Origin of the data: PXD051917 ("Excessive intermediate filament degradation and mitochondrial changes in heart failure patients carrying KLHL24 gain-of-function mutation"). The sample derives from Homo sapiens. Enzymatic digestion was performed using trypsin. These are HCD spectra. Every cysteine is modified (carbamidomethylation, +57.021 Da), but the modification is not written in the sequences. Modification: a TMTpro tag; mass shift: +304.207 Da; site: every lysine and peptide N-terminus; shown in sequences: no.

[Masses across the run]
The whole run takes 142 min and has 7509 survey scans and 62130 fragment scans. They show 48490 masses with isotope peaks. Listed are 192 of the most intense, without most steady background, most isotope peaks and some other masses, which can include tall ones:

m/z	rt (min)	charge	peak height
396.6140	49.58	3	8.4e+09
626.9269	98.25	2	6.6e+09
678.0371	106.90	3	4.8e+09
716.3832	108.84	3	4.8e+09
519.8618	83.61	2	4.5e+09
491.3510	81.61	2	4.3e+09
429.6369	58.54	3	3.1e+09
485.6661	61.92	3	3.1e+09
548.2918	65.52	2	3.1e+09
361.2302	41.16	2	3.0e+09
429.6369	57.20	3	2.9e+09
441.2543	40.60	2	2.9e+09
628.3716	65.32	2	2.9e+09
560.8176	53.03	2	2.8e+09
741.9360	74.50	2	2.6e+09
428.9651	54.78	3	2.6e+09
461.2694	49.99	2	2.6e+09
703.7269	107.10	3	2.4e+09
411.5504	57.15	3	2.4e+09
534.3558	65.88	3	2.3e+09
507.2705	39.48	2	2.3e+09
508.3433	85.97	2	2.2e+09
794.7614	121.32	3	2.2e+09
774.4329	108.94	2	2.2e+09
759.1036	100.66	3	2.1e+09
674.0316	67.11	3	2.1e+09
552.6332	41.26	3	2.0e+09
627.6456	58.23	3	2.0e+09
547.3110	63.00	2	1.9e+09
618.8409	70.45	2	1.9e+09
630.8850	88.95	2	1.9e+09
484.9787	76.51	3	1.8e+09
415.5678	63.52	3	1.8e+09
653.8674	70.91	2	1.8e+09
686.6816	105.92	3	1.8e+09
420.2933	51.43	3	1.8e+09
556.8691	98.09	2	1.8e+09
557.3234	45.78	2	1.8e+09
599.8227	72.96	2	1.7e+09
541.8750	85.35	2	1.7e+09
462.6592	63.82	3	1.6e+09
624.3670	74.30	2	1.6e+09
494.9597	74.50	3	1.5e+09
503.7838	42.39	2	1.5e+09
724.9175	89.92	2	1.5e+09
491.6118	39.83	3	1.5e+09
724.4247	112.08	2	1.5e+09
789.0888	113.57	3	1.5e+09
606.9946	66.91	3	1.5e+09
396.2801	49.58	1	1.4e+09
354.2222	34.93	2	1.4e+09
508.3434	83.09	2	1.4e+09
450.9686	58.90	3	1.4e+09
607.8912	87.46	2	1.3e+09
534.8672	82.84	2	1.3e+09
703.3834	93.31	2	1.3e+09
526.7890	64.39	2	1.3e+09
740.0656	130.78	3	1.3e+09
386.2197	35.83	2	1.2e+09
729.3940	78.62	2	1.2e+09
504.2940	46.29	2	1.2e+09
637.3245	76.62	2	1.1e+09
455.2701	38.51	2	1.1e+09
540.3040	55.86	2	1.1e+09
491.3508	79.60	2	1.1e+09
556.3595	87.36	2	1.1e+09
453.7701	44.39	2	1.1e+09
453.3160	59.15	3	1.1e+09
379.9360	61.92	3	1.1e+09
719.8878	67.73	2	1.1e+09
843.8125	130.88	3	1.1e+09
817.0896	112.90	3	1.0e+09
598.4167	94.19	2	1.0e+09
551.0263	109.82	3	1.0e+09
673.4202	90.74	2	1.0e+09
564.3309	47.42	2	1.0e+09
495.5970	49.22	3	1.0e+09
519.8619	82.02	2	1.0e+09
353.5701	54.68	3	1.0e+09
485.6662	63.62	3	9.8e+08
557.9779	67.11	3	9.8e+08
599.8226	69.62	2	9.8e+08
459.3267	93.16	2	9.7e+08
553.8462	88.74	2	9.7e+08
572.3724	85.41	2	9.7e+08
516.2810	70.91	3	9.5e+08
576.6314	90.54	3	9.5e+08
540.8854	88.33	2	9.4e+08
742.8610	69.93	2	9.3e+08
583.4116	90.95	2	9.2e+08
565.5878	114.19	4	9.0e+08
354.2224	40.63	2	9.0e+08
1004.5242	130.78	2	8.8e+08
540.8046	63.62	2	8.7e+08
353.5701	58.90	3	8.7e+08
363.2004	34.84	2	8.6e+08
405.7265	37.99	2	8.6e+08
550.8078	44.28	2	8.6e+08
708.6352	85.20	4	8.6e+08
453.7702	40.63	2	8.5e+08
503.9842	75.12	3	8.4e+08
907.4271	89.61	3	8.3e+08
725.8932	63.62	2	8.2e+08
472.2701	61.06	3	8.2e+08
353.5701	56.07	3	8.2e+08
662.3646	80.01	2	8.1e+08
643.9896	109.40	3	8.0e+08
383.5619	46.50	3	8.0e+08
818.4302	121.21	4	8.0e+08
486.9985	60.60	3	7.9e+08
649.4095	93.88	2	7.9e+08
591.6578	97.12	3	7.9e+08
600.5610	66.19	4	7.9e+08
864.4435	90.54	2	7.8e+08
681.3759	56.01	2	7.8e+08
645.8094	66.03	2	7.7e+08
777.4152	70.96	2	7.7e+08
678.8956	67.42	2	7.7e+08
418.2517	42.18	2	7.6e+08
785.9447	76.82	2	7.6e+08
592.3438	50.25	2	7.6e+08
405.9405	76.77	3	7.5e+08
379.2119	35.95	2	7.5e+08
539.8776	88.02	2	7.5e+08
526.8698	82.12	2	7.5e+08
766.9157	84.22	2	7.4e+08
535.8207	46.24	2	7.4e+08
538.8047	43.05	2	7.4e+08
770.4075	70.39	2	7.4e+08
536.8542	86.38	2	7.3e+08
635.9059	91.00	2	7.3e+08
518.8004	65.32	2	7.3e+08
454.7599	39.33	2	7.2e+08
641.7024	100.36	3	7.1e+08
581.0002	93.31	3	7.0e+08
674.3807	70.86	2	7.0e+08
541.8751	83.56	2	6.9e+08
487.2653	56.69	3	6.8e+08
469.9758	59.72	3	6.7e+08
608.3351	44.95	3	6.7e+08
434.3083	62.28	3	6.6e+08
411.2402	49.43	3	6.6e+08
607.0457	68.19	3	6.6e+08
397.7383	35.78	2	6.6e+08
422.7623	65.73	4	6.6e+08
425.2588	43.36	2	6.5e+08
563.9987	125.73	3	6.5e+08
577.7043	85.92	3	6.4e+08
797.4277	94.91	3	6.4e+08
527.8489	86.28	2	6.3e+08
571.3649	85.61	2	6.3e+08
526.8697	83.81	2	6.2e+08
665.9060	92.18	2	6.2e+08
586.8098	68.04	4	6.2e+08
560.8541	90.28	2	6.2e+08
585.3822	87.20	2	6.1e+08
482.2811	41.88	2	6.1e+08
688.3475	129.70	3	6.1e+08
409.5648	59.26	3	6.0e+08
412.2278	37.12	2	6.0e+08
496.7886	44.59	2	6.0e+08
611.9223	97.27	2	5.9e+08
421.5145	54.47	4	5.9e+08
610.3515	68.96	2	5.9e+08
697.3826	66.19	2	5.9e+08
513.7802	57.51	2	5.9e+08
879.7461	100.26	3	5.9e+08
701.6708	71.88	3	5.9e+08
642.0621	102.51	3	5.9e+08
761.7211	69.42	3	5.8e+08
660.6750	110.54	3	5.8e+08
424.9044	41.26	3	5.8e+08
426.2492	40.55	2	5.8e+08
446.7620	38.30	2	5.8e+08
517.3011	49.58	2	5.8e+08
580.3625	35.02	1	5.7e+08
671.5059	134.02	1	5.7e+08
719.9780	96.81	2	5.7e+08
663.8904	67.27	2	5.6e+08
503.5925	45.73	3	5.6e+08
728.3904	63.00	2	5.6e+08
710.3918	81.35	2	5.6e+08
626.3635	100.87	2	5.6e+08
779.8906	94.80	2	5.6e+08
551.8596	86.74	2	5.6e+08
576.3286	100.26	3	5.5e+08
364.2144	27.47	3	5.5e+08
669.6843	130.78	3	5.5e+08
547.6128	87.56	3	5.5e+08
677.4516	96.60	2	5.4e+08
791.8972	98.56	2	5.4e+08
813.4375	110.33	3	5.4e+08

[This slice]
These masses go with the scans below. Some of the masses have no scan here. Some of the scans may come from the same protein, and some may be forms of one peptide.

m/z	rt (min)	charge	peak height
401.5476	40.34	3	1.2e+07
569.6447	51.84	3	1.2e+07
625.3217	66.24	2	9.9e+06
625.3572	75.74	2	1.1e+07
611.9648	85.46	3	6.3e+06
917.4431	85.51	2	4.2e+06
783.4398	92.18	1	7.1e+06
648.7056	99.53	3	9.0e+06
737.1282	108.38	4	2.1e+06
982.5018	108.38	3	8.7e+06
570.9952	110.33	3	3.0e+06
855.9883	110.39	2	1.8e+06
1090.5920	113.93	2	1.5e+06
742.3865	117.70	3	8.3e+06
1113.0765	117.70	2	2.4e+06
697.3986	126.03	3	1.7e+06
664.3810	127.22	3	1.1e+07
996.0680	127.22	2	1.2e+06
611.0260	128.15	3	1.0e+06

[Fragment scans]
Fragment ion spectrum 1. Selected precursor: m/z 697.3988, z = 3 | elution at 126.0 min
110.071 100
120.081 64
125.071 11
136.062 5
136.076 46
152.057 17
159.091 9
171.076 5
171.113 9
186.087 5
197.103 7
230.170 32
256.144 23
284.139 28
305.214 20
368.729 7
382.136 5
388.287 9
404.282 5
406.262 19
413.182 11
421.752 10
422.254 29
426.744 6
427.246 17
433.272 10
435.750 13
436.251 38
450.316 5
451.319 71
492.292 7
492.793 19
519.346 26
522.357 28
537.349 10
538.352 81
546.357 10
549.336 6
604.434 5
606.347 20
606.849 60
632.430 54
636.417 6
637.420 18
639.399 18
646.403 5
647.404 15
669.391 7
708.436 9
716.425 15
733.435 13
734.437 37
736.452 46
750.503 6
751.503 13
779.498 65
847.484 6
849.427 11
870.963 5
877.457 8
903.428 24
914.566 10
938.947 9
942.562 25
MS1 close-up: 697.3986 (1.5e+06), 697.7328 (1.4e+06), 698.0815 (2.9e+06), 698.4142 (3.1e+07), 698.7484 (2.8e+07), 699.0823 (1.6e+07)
Best hit: TILFYPWEPTSK
Posterior probability: 99%
Not ruled out: none found
From: Beta-mannosidase (MANBA, O00462)
Interpreted peaks:
110.071 100 ?
120.081 64 imm(F)
125.071 11 ?
136.062 5 ?
136.076 46 imm(Y)
152.057 17 ?
159.091 9 imm(W)
171.076 5 ?
171.113 9 ?
186.087 5 ?
197.103 7 ?
230.170 32 ?
256.144 23 internal PW-CO
284.139 28 internal PW
305.214 20 tag ion
368.729 7 y4++
382.136 5 ?
388.287 9 ?
404.282 5 ?
406.262 19 b1
413.182 11 internal PWE
421.752 10 ?
422.254 29 ?
426.744 6 ?
427.246 17 ?
433.272 10 ?
435.750 13 ?
436.251 38 ?
450.316 5 ?
451.319 71 y1
492.292 7 ?
492.793 19 ?
519.346 26 b2
522.357 28 ?
537.349 10 ?
538.352 81 y2
546.357 10 ?
549.336 6 ?
604.434 5 a3
606.347 20 ?
606.849 60 ?
632.430 54 b3
636.417 6 ?
637.420 18 ?
639.399 18 y3
646.403 5 ?
647.404 15 ?
669.391 7 ?
708.436 9 ?
716.425 15 ?
733.435 13 ?
734.437 37 ?
736.452 46 y4
750.503 6 ?
751.503 13 a4
779.498 65 b4
847.484 6 y5-H2O
849.427 11 ?
870.963 5 ?
877.457 8 ?
903.428 24 ?
914.566 10 a5
938.947 9 ?
942.562 25 b5

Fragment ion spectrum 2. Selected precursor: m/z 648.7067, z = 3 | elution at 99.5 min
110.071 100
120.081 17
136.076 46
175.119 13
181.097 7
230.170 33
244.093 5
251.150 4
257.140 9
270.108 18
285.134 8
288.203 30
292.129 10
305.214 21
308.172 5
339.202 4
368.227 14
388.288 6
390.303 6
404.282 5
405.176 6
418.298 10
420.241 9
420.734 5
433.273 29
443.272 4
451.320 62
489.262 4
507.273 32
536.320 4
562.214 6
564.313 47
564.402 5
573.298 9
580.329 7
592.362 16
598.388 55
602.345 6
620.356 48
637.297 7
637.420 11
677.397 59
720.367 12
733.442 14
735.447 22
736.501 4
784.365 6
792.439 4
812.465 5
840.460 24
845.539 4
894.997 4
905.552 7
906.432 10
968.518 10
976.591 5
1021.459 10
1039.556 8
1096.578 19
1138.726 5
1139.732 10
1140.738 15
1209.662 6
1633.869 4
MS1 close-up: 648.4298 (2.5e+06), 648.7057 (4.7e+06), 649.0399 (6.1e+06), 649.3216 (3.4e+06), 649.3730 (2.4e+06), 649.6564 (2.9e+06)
Best hit: QMLYQAGLHFK
Posterior probability: 99%
Not ruled out: none found
From: Beta-mannosidase (MANBA, O00462)
Interpreted peaks:
110.071 100 imm(H)
120.081 17 imm(F)
136.076 46 imm(Y)
175.119 13 ?
181.097 7 ?
230.170 33 ?
244.093 5 ?
251.150 4 internal LH
257.140 9 internal HF-CO
270.108 18 ?
285.134 8 internal HF
288.203 30 ?
292.129 10 internal YQ
305.214 21 tag ion
308.172 5 internal GLH
339.202 4 ?
368.227 14 y3++
388.288 6 ?
390.303 6 ?
404.282 5 ?
405.176 6 ?
418.298 10 ?
420.241 9 ?
420.734 5 ?
433.273 29 b1
443.272 4 ?
451.320 62 y1
489.262 4 ?
507.273 32 ?
536.320 4 a2
562.214 6 ?
564.313 47 b2
564.402 5 ?
573.298 9 ?
580.329 7 ?
592.362 16 ?
598.388 55 y2
602.345 6 ?
620.356 48 ?
637.297 7 ?
637.420 11 ?
677.397 59 b3
720.367 12 ?
733.442 14 ?
735.447 22 y3
736.501 4 ?
784.365 6 ?
792.439 4 ?
812.465 5 a4
840.460 24 b4
845.539 4 ?
894.997 4 ?
905.552 7 y5
906.432 10 ?
968.518 10 b5
976.591 5 y6
1021.459 10 ?
1039.556 8 b6
1096.578 19 b7
1138.726 5 ?
1139.732 10 ?
1140.738 15 ?
1209.662 6 b8
1633.869 4 ?
Probable second peptide in the scan: DSLLQDGEFSM[Oxidation]DLR [z=3] - y1 175.119, y2 288.203, b2 507.273, b3 620.356, y5 637.297, b4 733.442, y6 784.365

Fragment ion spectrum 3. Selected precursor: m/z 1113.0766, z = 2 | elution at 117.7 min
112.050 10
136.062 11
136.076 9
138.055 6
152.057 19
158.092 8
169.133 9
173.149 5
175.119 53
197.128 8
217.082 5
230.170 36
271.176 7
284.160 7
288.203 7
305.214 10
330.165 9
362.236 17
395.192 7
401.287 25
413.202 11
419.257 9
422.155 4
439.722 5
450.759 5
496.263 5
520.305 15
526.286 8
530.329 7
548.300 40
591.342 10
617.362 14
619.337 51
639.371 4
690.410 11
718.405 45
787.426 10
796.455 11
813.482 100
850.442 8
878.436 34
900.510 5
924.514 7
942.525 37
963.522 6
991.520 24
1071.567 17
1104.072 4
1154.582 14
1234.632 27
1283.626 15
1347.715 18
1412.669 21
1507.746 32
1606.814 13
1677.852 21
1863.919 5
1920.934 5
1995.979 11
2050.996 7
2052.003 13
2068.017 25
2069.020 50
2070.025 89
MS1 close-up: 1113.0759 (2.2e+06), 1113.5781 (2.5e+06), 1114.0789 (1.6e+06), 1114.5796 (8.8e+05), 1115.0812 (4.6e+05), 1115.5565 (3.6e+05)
Best hit: GGEAVCLYEEPVSELLR
Posterior probability: 99%
Not ruled out: none found
From: Beta-mannosidase (MANBA, O00462)
Interpreted peaks:
112.050 10 ?
136.062 11 ?
136.076 9 imm(Y)
138.055 6 ?
152.057 19 ?
158.092 8 y1-NH3
169.133 9 internal PV-CO
173.149 5 ?
175.119 53 y1
197.128 8 internal PV
217.082 5 internal SE
230.170 36 ?
271.176 7 y2-NH3
284.160 7 internal PVS
288.203 7 y2
305.214 10 tag ion
330.165 9 internal SEL
362.236 17 b1
395.192 7 ?
401.287 25 y3
413.202 11 internal EPVS
419.257 9 b2
422.155 4 internal YEE
439.722 5 ?
450.759 5 ?
496.263 5 ?
520.305 15 a3
526.286 8 internal PVSEL
530.329 7 y4
548.300 40 b3
591.342 10 a4
617.362 14 y5
619.337 51 b4
639.371 4 internal PVSELL
690.410 11 a5
718.405 45 b5
787.426 10 ?
796.455 11 y7-NH3
813.482 100 y7
850.442 8 a6
878.436 34 b6
900.510 5 ?
924.514 7 y8-H2O
942.525 37 y8
963.522 6 a7
991.520 24 b7
1071.567 17 y9
1104.072 4 p-H2O++
1154.582 14 b8
1234.632 27 y10
1283.626 15 b9
1347.715 18 y11
1412.669 21 b10
1507.746 32 y12
1606.814 13 y13
1677.852 21 y14
1863.919 5 y16
1920.934 5 ?
1995.979 11 ?
2050.996 7 ?
2052.003 13 ?
2068.017 25 ?
2069.020 50 ?
2070.025 89 ?

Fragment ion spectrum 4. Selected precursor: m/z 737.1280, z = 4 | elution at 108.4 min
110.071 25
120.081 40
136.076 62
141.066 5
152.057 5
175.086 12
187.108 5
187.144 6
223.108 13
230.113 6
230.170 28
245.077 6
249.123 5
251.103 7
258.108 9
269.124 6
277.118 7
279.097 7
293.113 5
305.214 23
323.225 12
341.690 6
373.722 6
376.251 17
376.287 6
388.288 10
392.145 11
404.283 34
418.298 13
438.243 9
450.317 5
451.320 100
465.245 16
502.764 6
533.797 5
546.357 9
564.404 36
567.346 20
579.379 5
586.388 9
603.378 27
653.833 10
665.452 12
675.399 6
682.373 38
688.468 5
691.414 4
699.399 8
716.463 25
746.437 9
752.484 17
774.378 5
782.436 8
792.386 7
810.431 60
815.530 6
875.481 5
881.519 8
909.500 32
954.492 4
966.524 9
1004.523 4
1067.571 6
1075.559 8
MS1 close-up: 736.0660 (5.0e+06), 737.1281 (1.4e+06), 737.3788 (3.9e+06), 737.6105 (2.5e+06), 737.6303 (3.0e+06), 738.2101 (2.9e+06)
Best hit: VYDQVGTQEFEDVSYESTLK
Posterior probability: 99%
Not ruled out: none found
From: Thimet oligopeptidase (THOP1, P52888)
Interpreted peaks:
110.071 25 ?
120.081 40 imm(F)
136.076 62 imm(Y)
141.066 5 ?
152.057 5 ?
175.086 12 ?
187.108 5 internal VS
187.144 6 ?
223.108 13 internal SY-CO
230.113 6 internal TQ
230.170 28 ?
245.077 6 internal ED
249.123 5 internal EF-CO
251.103 7 internal SY
258.108 9 internal QE
269.124 6 ?
277.118 7 internal EF
279.097 7 internal YD
293.113 5 internal YE
305.214 23 tag ion
323.225 12 ?
341.690 6 ?
373.722 6 ?
376.251 17 ?
376.287 6 a1
388.288 10 ?
392.145 11 internal FED
404.283 34 b1
418.298 13 ?
438.243 9 ?
450.317 5 ?
451.320 100 y1
465.245 16 ?
502.764 6 ?
533.797 5 ?
546.357 9 ?
564.404 36 y2
567.346 20 b2
579.379 5 ?
586.388 9 ?
603.378 27 ?
653.833 10 ?
665.452 12 y3
675.399 6 ?
682.373 38 b3
688.468 5 ?
691.414 4 ?
699.399 8 ?
716.463 25 ?
746.437 9 ?
752.484 17 y4
774.378 5 ?
782.436 8 a4
792.386 7 ?
810.431 60 b4
815.530 6 ?
875.481 5 ?
881.519 8 y5
909.500 32 b5
954.492 4 ?
966.524 9 b6
1004.523 4 ?
1067.571 6 b7
1075.559 8 ?

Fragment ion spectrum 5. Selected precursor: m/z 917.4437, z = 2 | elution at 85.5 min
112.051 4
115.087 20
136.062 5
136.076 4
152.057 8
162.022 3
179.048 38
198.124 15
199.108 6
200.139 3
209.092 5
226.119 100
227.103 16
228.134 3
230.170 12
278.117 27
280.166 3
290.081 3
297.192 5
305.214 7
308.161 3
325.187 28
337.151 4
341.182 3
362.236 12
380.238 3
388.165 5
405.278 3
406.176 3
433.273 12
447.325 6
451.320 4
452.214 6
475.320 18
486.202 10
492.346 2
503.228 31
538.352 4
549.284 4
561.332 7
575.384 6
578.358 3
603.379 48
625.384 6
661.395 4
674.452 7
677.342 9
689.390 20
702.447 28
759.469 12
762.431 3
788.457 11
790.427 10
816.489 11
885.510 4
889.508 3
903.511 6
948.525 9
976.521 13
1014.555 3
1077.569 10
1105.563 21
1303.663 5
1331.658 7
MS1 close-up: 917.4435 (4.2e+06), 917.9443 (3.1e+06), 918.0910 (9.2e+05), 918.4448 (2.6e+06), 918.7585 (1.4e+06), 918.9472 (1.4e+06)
Best hit: GLQVGGCEPEPQVC
Posterior probability: 99%
Not ruled out: none found
From: Thimet oligopeptidase (THOP1, P52888)
Interpreted peaks:
112.051 4 ?
115.087 20 ?
136.062 5 ?
136.076 4 ?
152.057 8 ?
162.022 3 ?
179.048 38 y1
198.124 15 internal PQ-CO
199.108 6 internal EP-CO
200.139 3 internal QV-CO
209.092 5 internal EP-H2O
226.119 100 internal PQ
227.103 16 internal EP
228.134 3 internal QV
230.170 12 ?
278.117 27 y2
280.166 3 ?
290.081 3 internal CE
297.192 5 ?
305.214 7 tag ion
308.161 3 ?
325.187 28 internal PQV
337.151 4 ?
341.182 3 ?
362.236 12 b1
380.238 3 ?
388.165 5 y3-H2O
405.278 3 ?
406.176 3 y3
433.273 12 ?
447.325 6 a2
451.320 4 ?
452.214 6 internal PEPQ
475.320 18 b2
486.202 10 y4-NH3
492.346 2 ?
503.228 31 y4
538.352 4 ?
549.284 4 ?
561.332 7 ?
575.384 6 a3
578.358 3 ?
603.379 48 b3
625.384 6 ?
661.395 4 ?
674.452 7 a4
677.342 9 ?
689.390 20 ?
702.447 28 b4
759.469 12 b5
762.431 3 ?
788.457 11 ?
790.427 10 ?
816.489 11 b6
885.510 4 ?
889.508 3 ?
903.511 6 ?
948.525 9 a7
976.521 13 b7
1014.555 3 ?
1077.569 10 a8
1105.563 21 b8
1303.663 5 a10
1331.658 7 b10

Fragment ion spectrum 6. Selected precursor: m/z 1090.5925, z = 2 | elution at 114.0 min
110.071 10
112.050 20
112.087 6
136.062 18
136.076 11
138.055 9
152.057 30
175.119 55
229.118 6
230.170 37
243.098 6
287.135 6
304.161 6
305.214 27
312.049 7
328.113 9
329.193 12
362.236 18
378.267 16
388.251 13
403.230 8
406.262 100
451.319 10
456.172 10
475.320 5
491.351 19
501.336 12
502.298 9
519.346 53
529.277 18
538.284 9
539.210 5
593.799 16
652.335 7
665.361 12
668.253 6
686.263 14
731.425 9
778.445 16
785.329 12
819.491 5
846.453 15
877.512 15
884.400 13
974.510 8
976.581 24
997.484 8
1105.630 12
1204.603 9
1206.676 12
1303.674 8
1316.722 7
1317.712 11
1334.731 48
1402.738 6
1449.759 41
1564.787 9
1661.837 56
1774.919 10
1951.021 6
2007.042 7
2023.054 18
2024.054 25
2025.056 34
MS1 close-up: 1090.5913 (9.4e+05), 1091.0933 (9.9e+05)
Best hit: TLPDDQTEVVIYVVER
Posterior probability: 99%
Not ruled out: none found
From: Nucleoporin p54 (NUP54, Q7Z3B4)
Interpreted peaks:
110.071 10 ?
112.050 20 ?
112.087 6 imm(R-NH3)
136.062 18 ?
136.076 11 imm(Y)
138.055 9 ?
152.057 30 ?
175.119 55 y1
229.118 6 internal EV
230.170 37 ?
243.098 6 ?
287.135 6 y2-NH3
304.161 6 y2
305.214 27 tag ion
312.049 7 ?
328.113 9 internal PDD
329.193 12 ?
362.236 18 ?
378.267 16 a1
388.251 13 ?
403.230 8 y3
406.262 100 b1
451.319 10 ?
456.172 10 internal PDDQ
475.320 5 ?
491.351 19 a2
501.336 12 b2-H2O
502.298 9 y4
519.346 53 b2
529.277 18 ?
538.284 9 ?
539.210 5 ?
593.799 16 ?
652.335 7 ?
665.361 12 y5
668.253 6 ?
686.263 14 internal PDDQTE
731.425 9 b4
778.445 16 y6
785.329 12 ?
819.491 5 ?
846.453 15 b5
877.512 15 y7
884.400 13 ?
974.510 8 b6
976.581 24 y8
997.484 8 ?
1105.630 12 y9
1204.603 9 b8
1206.676 12 y10
1303.674 8 b9
1316.722 7 y11-H2O
1317.712 11 y11-NH3
1334.731 48 y11
1402.738 6 b10
1449.759 41 y12
1564.787 9 y13
1661.837 56 y14
1774.919 10 y15
1951.021 6 ?
2007.042 7 ?
2023.054 18 ?
2024.054 25 ?
2025.056 34 ?

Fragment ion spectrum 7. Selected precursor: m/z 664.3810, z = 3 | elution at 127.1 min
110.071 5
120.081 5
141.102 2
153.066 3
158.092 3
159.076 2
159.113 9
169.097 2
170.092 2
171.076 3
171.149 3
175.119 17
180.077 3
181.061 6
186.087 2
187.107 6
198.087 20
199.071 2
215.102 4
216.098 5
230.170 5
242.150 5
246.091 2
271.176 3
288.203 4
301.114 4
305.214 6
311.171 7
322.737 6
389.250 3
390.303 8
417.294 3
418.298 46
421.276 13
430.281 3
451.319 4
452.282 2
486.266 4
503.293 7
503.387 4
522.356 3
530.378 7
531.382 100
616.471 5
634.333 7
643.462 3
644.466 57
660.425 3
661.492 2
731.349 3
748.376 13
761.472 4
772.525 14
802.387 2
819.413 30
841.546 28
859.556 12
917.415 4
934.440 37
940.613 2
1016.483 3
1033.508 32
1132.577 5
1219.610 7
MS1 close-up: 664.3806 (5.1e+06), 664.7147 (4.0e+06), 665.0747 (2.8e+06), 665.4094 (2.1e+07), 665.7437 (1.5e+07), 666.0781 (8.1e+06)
Best hit: LLLQSVVDANMNTLR
Posterior probability: 99%
Not ruled out: none found
From: Beta-mannosidase (MANBA, O00462)
Interpreted peaks:
110.071 5 ?
120.081 5 ?
141.102 2 ?
153.066 3 ?
158.092 3 y1-NH3
159.076 2 ?
159.113 9 internal SV-CO
169.097 2 internal SV-H2O
170.092 2 ?
171.076 3 ?
171.149 3 ?
175.119 17 y1
180.077 3 ?
181.061 6 ?
186.087 2 internal AN
187.107 6 internal SV
198.087 20 internal QS-H2O
199.071 2 ?
215.102 4 internal VD
216.098 5 internal QS
230.170 5 ?
242.150 5 internal LQ
246.091 2 internal NM
271.176 3 y2-NH3
288.203 4 y2
301.114 4 internal DAN
305.214 6 tag ion
311.171 7 ?
322.737 6 ?
389.250 3 y3
390.303 8 a1
417.294 3 ?
418.298 46 b1
421.276 13 ?
430.281 3 ?
451.319 4 ?
452.282 2 ?
486.266 4 y4-NH3
503.293 7 y4
503.387 4 a2
522.356 3 ?
530.378 7 ?
531.382 100 b2
616.471 5 a3
634.333 7 y5
643.462 3 ?
644.466 57 b3
660.425 3 ?
661.492 2 ?
731.349 3 y6-NH3
748.376 13 y6
761.472 4 ?
772.525 14 b4
802.387 2 y7-NH3
819.413 30 y7
841.546 28 b5-H2O
859.556 12 b5
917.415 4 y8-NH3
934.440 37 y8
940.613 2 b6-H2O
1016.483 3 y9-NH3
1033.508 32 y9
1132.577 5 y10
1219.610 7 y11

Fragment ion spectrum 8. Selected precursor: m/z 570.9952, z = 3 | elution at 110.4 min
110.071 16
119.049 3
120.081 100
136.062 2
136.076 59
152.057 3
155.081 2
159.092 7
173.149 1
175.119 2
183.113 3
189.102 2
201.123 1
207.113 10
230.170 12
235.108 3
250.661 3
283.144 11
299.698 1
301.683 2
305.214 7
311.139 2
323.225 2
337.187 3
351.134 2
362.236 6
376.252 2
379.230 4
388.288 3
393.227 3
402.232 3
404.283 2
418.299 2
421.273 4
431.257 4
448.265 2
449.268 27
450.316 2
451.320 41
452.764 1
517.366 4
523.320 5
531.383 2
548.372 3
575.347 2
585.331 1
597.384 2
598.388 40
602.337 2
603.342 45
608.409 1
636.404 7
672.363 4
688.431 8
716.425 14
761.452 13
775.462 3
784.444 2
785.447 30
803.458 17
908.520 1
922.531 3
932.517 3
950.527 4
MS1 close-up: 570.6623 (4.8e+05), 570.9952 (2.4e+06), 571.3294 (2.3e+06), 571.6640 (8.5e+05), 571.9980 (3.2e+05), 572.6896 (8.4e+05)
Best hit: GSPGLSFYFK
Posterior probability: 99%
Not ruled out: none found
From: Beta-mannosidase (MANBA, O00462)
Interpreted peaks:
110.071 16 ?
119.049 3 ?
120.081 100 imm(F)
136.062 2 ?
136.076 59 imm(Y)
152.057 3 ?
155.081 2 internal PG
159.092 7 ?
173.149 1 ?
175.119 2 ?
183.113 3 internal LS-H2O
189.102 2 ?
201.123 1 internal LS
207.113 10 internal SF-CO
230.170 12 ?
235.108 3 internal SF
250.661 3 ?
283.144 11 internal FY-CO
299.698 1 y2++
301.683 2 ?
305.214 7 tag ion
311.139 2 internal FY
323.225 2 ?
337.187 3 ?
351.134 2 ?
362.236 6 b1
376.252 2 ?
379.230 4 ?
388.288 3 ?
393.227 3 ?
402.232 3 ?
404.283 2 ?
418.299 2 ?
421.273 4 a2
431.257 4 b2-H2O
448.265 2 ?
449.268 27 b2
450.316 2 ?
451.320 41 y1
452.764 1 ?
517.366 4 ?
523.320 5 ?
531.383 2 ?
548.372 3 ?
575.347 2 a4
585.331 1 b4-H2O
597.384 2 ?
598.388 40 y2
602.337 2 ?
603.342 45 b4
608.409 1 ?
636.404 7 ?
672.363 4 ?
688.431 8 a5
716.425 14 b5
761.452 13 y3
775.462 3 a6
784.444 2 ?
785.447 30 b6-H2O
803.458 17 b6
908.520 1 y4
922.531 3 a7
932.517 3 b7-H2O
950.527 4 b7

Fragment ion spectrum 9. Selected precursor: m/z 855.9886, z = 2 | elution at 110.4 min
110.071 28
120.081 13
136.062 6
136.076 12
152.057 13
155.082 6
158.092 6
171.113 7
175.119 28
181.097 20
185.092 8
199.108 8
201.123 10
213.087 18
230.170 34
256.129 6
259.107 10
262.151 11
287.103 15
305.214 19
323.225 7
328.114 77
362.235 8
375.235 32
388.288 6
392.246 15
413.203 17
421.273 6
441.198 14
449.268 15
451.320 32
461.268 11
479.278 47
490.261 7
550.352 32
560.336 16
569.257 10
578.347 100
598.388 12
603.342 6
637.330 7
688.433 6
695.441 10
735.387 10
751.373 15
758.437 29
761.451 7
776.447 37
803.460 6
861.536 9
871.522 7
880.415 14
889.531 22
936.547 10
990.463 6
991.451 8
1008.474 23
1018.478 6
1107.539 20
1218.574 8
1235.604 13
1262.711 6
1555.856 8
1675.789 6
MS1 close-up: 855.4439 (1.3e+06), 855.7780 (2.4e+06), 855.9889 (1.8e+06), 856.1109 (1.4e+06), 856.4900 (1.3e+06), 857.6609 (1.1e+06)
The same neutral mass as scan 8, in a different charge state and at about the same time. Recurring here: scan 8's b1, b2, b4, b6, y1, y2 and y3.
Best hit: GSPGLSFYFK
Posterior probability: 90%
Not ruled out: none found
From: Beta-mannosidase (MANBA, O00462)
Interpreted peaks:
110.071 28 ?
120.081 13 imm(F)
136.062 6 ?
136.076 12 imm(Y)
152.057 13 ?
155.082 6 ?
158.092 6 ?
171.113 7 ?
175.119 28 ?
181.097 20 ?
185.092 8 ?
199.108 8 ?
201.123 10 ?
213.087 18 ?
230.170 34 ?
256.129 6 ?
259.107 10 ?
262.151 11 ?
287.103 15 ?
305.214 19 tag ion
323.225 7 ?
328.114 77 ?
362.235 8 b1
375.235 32 ?
388.288 6 ?
392.246 15 ?
413.203 17 ?
421.273 6 a2
441.198 14 ?
449.268 15 b2
451.320 32 y1
461.268 11 ?
479.278 47 ?
490.261 7 ?
550.352 32 ?
560.336 16 ?
569.257 10 ?
578.347 100 ?
598.388 12 y2
603.342 6 b4
637.330 7 ?
688.433 6 ?
695.441 10 ?
735.387 10 ?
751.373 15 ?
758.437 29 ?
761.451 7 y3
776.447 37 ?
803.460 6 b6
861.536 9 ?
871.522 7 ?
880.415 14 ?
889.531 22 ?
936.547 10 ?
990.463 6 ?
991.451 8 ?
1008.474 23 ?
1018.478 6 ?
1107.539 20 ?
1218.574 8 ?
1235.604 13 ?
1262.711 6 y8
1555.856 8 ?
1675.789 6 ?

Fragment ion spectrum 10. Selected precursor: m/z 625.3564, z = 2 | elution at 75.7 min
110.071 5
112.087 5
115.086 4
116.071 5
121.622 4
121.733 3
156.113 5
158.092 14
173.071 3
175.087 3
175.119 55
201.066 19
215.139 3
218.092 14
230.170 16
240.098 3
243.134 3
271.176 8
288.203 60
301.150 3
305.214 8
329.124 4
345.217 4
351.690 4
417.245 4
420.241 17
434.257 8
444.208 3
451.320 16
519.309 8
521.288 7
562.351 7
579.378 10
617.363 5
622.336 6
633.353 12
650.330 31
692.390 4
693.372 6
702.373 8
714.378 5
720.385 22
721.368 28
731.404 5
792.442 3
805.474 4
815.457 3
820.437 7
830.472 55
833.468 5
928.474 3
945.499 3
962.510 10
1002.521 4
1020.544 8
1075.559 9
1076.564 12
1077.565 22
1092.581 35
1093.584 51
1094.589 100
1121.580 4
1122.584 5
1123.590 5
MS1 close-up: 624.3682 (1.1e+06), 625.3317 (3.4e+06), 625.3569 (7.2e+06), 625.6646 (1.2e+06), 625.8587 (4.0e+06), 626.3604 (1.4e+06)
Best hit: DVNSIELR
Posterior probability: 99%
Not ruled out: none found
From: Beta-mannosidase (MANBA, O00462)
Interpreted peaks:
110.071 5 ?
112.087 5 imm(R-NH3)
115.086 4 ?
116.071 5 ?
121.622 4 ?
121.733 3 ?
156.113 5 ?
158.092 14 y1-NH3
173.071 3 ?
175.087 3 ?
175.119 55 y1
201.066 19 ?
215.139 3 ?
218.092 14 ?
230.170 16 ?
240.098 3 ?
243.134 3 ?
271.176 8 y2-NH3
288.203 60 y2
301.150 3 internal VNS
305.214 8 tag ion
329.124 4 ?
345.217 4 ?
351.690 4 ?
417.245 4 y3
420.241 17 b1
434.257 8 ?
444.208 3 internal NSIE
451.320 16 ?
519.309 8 b2
521.288 7 ?
562.351 7 ?
579.378 10 ?
617.363 5 y5
622.336 6 ?
633.353 12 b3
650.330 31 ?
692.390 4 a4
693.372 6 ?
702.373 8 b4-H2O
714.378 5 y6-NH3
720.385 22 b4
721.368 28 ?
731.404 5 y6
792.442 3 ?
805.474 4 a5
815.457 3 b5-H2O
820.437 7 ?
830.472 55 y7
833.468 5 b5
928.474 3 ?
945.499 3 ?
962.510 10 b6
1002.521 4 ?
1020.544 8 ?
1075.559 9 ?
1076.564 12 ?
1077.565 22 ?
1092.581 35 ?
1093.584 51 ?
1094.589 100 ?
1121.580 4 ?
1122.584 5 ?
1123.590 5 ?

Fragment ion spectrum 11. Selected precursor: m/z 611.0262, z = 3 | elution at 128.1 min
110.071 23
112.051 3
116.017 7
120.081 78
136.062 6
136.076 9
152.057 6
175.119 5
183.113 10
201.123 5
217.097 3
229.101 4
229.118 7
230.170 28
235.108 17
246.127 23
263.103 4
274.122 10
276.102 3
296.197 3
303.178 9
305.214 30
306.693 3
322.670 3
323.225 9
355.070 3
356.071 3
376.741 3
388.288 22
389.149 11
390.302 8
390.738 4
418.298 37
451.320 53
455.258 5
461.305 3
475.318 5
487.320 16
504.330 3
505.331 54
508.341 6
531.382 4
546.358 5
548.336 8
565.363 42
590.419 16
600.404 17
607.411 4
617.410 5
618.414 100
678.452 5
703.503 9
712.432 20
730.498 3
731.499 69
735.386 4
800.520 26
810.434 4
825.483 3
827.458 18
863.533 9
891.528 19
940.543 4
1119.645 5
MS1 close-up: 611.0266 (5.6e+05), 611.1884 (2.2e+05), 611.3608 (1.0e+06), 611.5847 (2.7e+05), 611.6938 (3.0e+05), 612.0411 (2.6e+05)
Best hit: LSLLCIDFNK
Posterior probability: 99%
Not ruled out: none found
From: Thimet oligopeptidase (THOP1, P52888)
Interpreted peaks:
110.071 23 ?
112.051 3 ?
116.017 7 ?
120.081 78 imm(F)
136.062 6 ?
136.076 9 ?
152.057 6 ?
175.119 5 ?
183.113 10 internal SL-H2O
201.123 5 internal SL
217.097 3 ?
229.101 4 ?
229.118 7 internal ID
230.170 28 ?
235.108 17 internal DF-CO
246.127 23 internal LC-CO
263.103 4 internal DF
274.122 10 internal LC
276.102 3 ?
296.197 3 ?
303.178 9 ?
305.214 30 tag ion
306.693 3 ?
322.670 3 ?
323.225 9 ?
355.070 3 ?
356.071 3 ?
376.741 3 ?
388.288 22 ?
389.149 11 internal CID
390.302 8 a1
390.738 4 ?
418.298 37 b1
451.320 53 y1
455.258 5 ?
461.305 3 ?
475.318 5 ?
487.320 16 b2-H2O
504.330 3 ?
505.331 54 b2
508.341 6 ?
531.382 4 ?
546.358 5 ?
548.336 8 y2-NH3
565.363 42 y2
590.419 16 a3
600.404 17 b3-H2O
607.411 4 ?
617.410 5 ?
618.414 100 b3
678.452 5 ?
703.503 9 a4
712.432 20 y3
730.498 3 ?
731.499 69 b4
735.386 4 ?
800.520 26 ?
810.434 4 y4-NH3
825.483 3 ?
827.458 18 y4
863.533 9 a5
891.528 19 b5
940.543 4 y5
1119.645 5 b7

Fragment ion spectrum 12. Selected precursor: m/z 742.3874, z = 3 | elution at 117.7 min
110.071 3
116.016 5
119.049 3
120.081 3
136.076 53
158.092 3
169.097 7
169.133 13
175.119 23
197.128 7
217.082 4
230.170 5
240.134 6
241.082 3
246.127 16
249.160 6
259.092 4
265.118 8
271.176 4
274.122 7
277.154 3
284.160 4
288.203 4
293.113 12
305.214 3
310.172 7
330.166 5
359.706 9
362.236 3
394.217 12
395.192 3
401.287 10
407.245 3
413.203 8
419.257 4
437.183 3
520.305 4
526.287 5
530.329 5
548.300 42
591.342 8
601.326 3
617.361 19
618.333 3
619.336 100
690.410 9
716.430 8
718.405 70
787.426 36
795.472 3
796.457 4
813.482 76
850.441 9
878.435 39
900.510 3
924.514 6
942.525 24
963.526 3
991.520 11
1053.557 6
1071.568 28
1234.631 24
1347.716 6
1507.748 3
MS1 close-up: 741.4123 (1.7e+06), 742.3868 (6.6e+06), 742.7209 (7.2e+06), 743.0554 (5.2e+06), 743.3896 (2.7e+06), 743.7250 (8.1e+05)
The same neutral mass as scan 3, in a different charge state and at about the same time. Recurring here: that scan's y4, y5, y7, y8, y9, y10, y11 and y12.
Best hit: GGEAVCLYEEPVSELLR
Posterior probability: 99%
Not ruled out: none found
From: Beta-mannosidase (MANBA, O00462)
Interpreted peaks:
110.071 3 ?
116.016 5 ?
119.049 3 ?
120.081 3 ?
136.076 53 imm(Y)
158.092 3 y1-NH3
169.097 7 ?
169.133 13 internal PV-CO
175.119 23 y1
197.128 7 internal PV
217.082 4 internal SE
230.170 5 ?
240.134 6 ?
241.082 3 internal EE-H2O
246.127 16 internal CL-CO
249.160 6 internal LY-CO
259.092 4 internal EE
265.118 8 internal YE-CO
271.176 4 y2-NH3
274.122 7 internal CL
277.154 3 internal LY
284.160 4 internal PVS
288.203 4 y2
293.113 12 internal YE
305.214 3 tag ion
310.172 7 ?
330.166 5 internal SEL
359.706 9 ?
362.236 3 b1
394.217 12 ?
395.192 3 ?
401.287 10 y3
407.245 3 y7++
413.203 8 internal EPVS
419.257 4 b2
437.183 3 internal CLY
520.305 4 a3
526.287 5 internal PVSEL
530.329 5 y4
548.300 42 b3
591.342 8 a4
601.326 3 b4-H2O
617.361 19 y5
618.333 3 ?
619.336 100 b4
690.410 9 a5
716.430 8 y6
718.405 70 b5
787.426 36 ?
795.472 3 y7-H2O
796.457 4 y7-NH3
813.482 76 y7
850.441 9 a6
878.435 39 b6
900.510 3 ?
924.514 6 y8-H2O
942.525 24 y8
963.526 3 a7
991.520 11 b7
1053.557 6 y9-H2O
1071.568 28 y9
1234.631 24 y10
1347.716 6 y11
1507.748 3 y12

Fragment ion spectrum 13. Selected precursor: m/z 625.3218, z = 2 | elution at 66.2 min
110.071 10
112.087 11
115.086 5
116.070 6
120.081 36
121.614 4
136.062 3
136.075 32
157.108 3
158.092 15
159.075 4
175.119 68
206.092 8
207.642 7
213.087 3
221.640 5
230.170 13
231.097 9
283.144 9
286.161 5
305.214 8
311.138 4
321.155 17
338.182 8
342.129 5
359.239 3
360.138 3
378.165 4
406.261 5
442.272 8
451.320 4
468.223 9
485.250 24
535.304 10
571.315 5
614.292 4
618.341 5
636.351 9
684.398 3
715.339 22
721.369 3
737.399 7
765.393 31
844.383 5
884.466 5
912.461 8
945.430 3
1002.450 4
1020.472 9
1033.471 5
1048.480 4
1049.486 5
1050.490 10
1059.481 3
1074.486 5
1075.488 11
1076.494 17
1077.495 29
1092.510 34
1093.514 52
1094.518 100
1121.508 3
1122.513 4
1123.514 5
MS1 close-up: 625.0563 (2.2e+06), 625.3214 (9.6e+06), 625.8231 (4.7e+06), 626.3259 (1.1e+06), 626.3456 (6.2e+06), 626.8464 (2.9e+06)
Best hit: TETEFYR
Posterior probability: 99%
Not ruled out: none found
From: Beta-mannosidase (MANBA, O00462)
Interpreted peaks:
110.071 10 ?
112.087 11 imm(R-NH3)
115.086 5 ?
116.070 6 ?
120.081 36 imm(F)
121.614 4 ?
136.062 3 ?
136.075 32 imm(Y)
157.108 3 y1-H2O
158.092 15 y1-NH3
159.075 4 ?
175.119 68 y1
206.092 8 ?
207.642 7 ?
213.087 3 ?
221.640 5 ?
230.170 13 ?
231.097 9 ?
283.144 9 ?
286.161 5 ?
305.214 8 tag ion
311.138 4 ?
321.155 17 y2-NH3
338.182 8 y2
342.129 5 internal ETE-H2O
359.239 3 ?
360.138 3 internal ETE
378.165 4 internal TEF
406.261 5 b1
442.272 8 ?
451.320 4 ?
468.223 9 y3-NH3
485.250 24 y3
535.304 10 b2
571.315 5 ?
614.292 4 y4
618.341 5 b3-H2O
636.351 9 b3
684.398 3 ?
715.339 22 y5
721.369 3 ?
737.399 7 a4
765.393 31 b4
844.383 5 y6
884.466 5 a5
912.461 8 b5
945.430 3 ?
1002.450 4 ?
1020.472 9 ?
1033.471 5 ?
1048.480 4 ?
1049.486 5 ?
1050.490 10 ?
1059.481 3 ?
1074.486 5 ?
1075.488 11 ?
1076.494 17 ?
1077.495 29 ?
1092.510 34 ?
1093.514 52 ?
1094.518 100 ?
1121.508 3 ?
1122.513 4 ?
1123.514 5 ?

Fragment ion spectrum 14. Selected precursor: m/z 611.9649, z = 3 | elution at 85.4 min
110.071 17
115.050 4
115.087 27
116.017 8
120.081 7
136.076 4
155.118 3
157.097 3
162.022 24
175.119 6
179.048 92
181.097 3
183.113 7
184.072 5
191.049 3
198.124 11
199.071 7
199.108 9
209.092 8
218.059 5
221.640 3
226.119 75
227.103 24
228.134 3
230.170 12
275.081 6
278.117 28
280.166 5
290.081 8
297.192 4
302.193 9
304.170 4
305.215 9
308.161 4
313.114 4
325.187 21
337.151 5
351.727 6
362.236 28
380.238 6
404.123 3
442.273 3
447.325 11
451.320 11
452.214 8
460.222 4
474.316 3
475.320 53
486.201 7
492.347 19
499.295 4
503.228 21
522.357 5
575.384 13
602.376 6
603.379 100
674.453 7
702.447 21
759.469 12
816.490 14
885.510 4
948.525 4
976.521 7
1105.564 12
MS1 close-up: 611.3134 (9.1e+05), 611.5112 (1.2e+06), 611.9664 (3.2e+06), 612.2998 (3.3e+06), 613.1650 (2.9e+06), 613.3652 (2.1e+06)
Same neutral mass as scan 5, in a different charge state and at about the same time. Shared peaks include scan 5's b4, b5, b6, b7, b8, y1, y2 and y4.
Best hit: GLQVGGCEPEPQVC
Posterior probability: 99%
Not ruled out: none found
From: Thimet oligopeptidase (THOP1, P52888)
Interpreted peaks:
110.071 17 ?
115.050 4 internal GG
115.087 27 ?
116.017 8 ?
120.081 7 ?
136.076 4 ?
155.118 3 ?
157.097 3 internal VG
162.022 24 ?
175.119 6 ?
179.048 92 y1
181.097 3 ?
183.113 7 ?
184.072 5 ?
191.049 3 ?
198.124 11 internal PQ-CO
199.071 7 ?
199.108 9 internal EP-CO
209.092 8 internal EP-H2O
218.059 5 internal GC
221.640 3 ?
226.119 75 internal PQ
227.103 24 internal EP
228.134 3 internal QV
230.170 12 ?
275.081 6 internal GGC
278.117 28 y2
280.166 5 ?
290.081 8 internal CE
297.192 4 ?
302.193 9 ?
304.170 4 ?
305.215 9 tag ion
308.161 4 ?
313.114 4 ?
325.187 21 internal PQV
337.151 5 ?
351.727 6 ?
362.236 28 b1
380.238 6 ?
404.123 3 internal GGCE
442.273 3 ?
447.325 11 a2
451.320 11 ?
452.214 8 internal PEPQ
460.222 4 ?
474.316 3 ?
475.320 53 b2
486.201 7 y4-NH3
492.347 19 ?
499.295 4 ?
503.228 21 y4
522.357 5 ?
575.384 13 a3
602.376 6 ?
603.379 100 b3
674.453 7 a4
702.447 21 b4
759.469 12 b5
816.490 14 b6
885.510 4 ?
948.525 4 a7
976.521 7 b7
1105.564 12 b8

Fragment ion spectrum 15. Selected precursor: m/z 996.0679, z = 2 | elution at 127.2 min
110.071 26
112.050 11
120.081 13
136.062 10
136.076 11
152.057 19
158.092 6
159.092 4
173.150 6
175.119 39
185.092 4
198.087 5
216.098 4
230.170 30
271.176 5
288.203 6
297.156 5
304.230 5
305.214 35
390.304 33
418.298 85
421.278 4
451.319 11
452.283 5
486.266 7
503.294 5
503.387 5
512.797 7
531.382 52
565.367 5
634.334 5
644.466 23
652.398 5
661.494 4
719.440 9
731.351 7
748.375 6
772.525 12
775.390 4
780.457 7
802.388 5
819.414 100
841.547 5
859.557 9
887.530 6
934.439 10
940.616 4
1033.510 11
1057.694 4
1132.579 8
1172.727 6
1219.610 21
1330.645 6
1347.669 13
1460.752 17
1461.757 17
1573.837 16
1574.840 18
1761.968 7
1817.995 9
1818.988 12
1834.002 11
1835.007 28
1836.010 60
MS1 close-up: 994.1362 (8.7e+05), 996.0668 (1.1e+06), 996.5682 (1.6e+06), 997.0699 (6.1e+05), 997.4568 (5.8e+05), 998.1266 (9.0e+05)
Same neutral mass as scan 7, in a different charge state and at about the same time. Recurring here: scan 7's y4, y5, y6, y7, y8, y9, y10 and y11.
Best hit: LLLQSVVDANMNTLR
Posterior probability: 99%
Not ruled out: none found
From: Beta-mannosidase (MANBA, O00462)
Interpreted peaks:
110.071 26 ?
112.050 11 ?
120.081 13 ?
136.062 10 ?
136.076 11 ?
152.057 19 ?
158.092 6 y1-NH3
159.092 4 ?
173.150 6 ?
175.119 39 y1
185.092 4 ?
198.087 5 internal QS-H2O
216.098 4 internal QS
230.170 30 ?
271.176 5 y2-NH3
288.203 6 y2
297.156 5 ?
304.230 5 ?
305.214 35 tag ion
390.304 33 a1
418.298 85 b1
421.278 4 ?
451.319 11 ?
452.283 5 ?
486.266 7 y4-NH3
503.294 5 y4
503.387 5 a2
512.797 7 ?
531.382 52 b2
565.367 5 ?
634.334 5 y5
644.466 23 b3
652.398 5 ?
661.494 4 ?
719.440 9 ?
731.351 7 y6-NH3
748.375 6 y6
772.525 12 b4
775.390 4 ?
780.457 7 ?
802.388 5 y7-NH3
819.414 100 y7
841.547 5 b5-H2O
859.557 9 b5
887.530 6 ?
934.439 10 y8
940.616 4 b6-H2O
1033.510 11 y9
1057.694 4 b7
1132.579 8 y10
1172.727 6 b8
1219.610 21 y11
1330.645 6 y12-NH3
1347.669 13 y12
1460.752 17 y13
1461.757 17 y13 isotope
1573.837 16 y14
1574.840 18 y14 isotope
1761.968 7 ?
1817.995 9 ?
1818.988 12 ?
1834.002 11 ?
1835.007 28 ?
1836.010 60 ?

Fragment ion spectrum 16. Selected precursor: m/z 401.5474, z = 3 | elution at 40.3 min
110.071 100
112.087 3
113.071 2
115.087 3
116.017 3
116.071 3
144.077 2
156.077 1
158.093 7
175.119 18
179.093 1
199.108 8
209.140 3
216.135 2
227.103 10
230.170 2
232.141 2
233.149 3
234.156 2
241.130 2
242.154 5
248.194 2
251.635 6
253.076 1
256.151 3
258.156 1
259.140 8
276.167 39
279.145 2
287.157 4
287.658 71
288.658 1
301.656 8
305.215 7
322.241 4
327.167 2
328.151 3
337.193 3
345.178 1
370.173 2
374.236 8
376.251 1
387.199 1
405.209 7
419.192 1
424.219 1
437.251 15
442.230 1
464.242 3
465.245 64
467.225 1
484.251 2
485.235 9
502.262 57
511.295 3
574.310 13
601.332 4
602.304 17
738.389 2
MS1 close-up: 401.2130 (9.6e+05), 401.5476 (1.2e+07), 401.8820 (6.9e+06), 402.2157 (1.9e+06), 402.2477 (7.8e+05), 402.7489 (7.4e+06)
Best hit: CHVPETR
Posterior probability: 99%
Not ruled out: none found
From: Thimet oligopeptidase (THOP1, P52888)
Interpreted peaks:
110.071 100 imm(H)
112.087 3 imm(R-NH3)
113.071 2 ?
115.087 3 ?
116.017 3 ?
116.071 3 ?
144.077 2 ?
156.077 1 ?
158.093 7 y1-NH3
175.119 18 y1
179.093 1 ?
199.108 8 internal PE-CO
209.140 3 ?
216.135 2 ?
227.103 10 internal PE
230.170 2 ?
232.141 2 ?
233.149 3 ?
234.156 2 ?
241.130 2 ?
242.154 5 ?
248.194 2 ?
251.635 6 y4++
253.076 1 ?
256.151 3 ?
258.156 1 y2-H2O
259.140 8 y2-NH3
276.167 39 y2
279.145 2 ?
287.157 4 ?
287.658 71 ?
288.658 1 ?
301.656 8 b2++
305.215 7 tag ion
322.241 4 ?
327.167 2 ?
328.151 3 internal PET
337.193 3 ?
345.178 1 ?
370.173 2 ?
374.236 8 ?
376.251 1 ?
387.199 1 y3-H2O
405.209 7 y3
419.192 1 ?
424.219 1 ?
437.251 15 a1
442.230 1 ?
464.242 3 b5++
465.245 64 b1
467.225 1 ?
484.251 2 y4-H2O
485.235 9 y4-NH3
502.262 57 y4
511.295 3 ?
574.310 13 a2
601.332 4 y5
602.304 17 b2
738.389 2 y6

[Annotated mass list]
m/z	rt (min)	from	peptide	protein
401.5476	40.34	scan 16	CHVPETR	THOP1
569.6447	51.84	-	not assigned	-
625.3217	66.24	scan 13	TETEFYR	MANBA
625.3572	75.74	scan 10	DVNSIELR	MANBA
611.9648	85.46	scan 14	GLQVGGCEPEPQVC	THOP1
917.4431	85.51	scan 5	GLQVGGCEPEPQVC	THOP1
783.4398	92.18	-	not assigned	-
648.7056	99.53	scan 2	QMLYQAGLHFK	MANBA
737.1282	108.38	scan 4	VYDQVGTQEFEDVSYESTLK	THOP1
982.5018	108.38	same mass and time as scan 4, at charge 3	VYDQVGTQEFEDVSYESTLK	THOP1
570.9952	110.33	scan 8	GSPGLSFYFK	MANBA
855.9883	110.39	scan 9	GSPGLSFYFK	MANBA
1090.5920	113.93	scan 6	TLPDDQTEVVIYVVER	NUP54
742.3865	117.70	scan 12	GGEAVCLYEEPVSELLR	MANBA
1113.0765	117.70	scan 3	GGEAVCLYEEPVSELLR	MANBA
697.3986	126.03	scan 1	TILFYPWEPTSK	MANBA
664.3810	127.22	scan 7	LLLQSVVDANMNTLR	MANBA
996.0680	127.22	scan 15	LLLQSVVDANMNTLR	MANBA
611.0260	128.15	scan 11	LSLLCIDFNK	THOP1

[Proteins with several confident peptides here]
- Scans 1, 2, 3, 7, 8, 9, 10, 12, 13 and 15: 7 peptides of Beta-mannosidase (MANBA, O00462). These scans cover residues 136-143, 335-344, 374-388, 594-604, 632-638, 743-759 and 852-863 of its 879 residues.
- Scans 4, 5, 11, 14 and 16: 4 peptides of Thimet oligopeptidase (THOP1, P52888). These scans cover residues 47-66, 171-180, 231-237 and 676-689 of its 689 residues.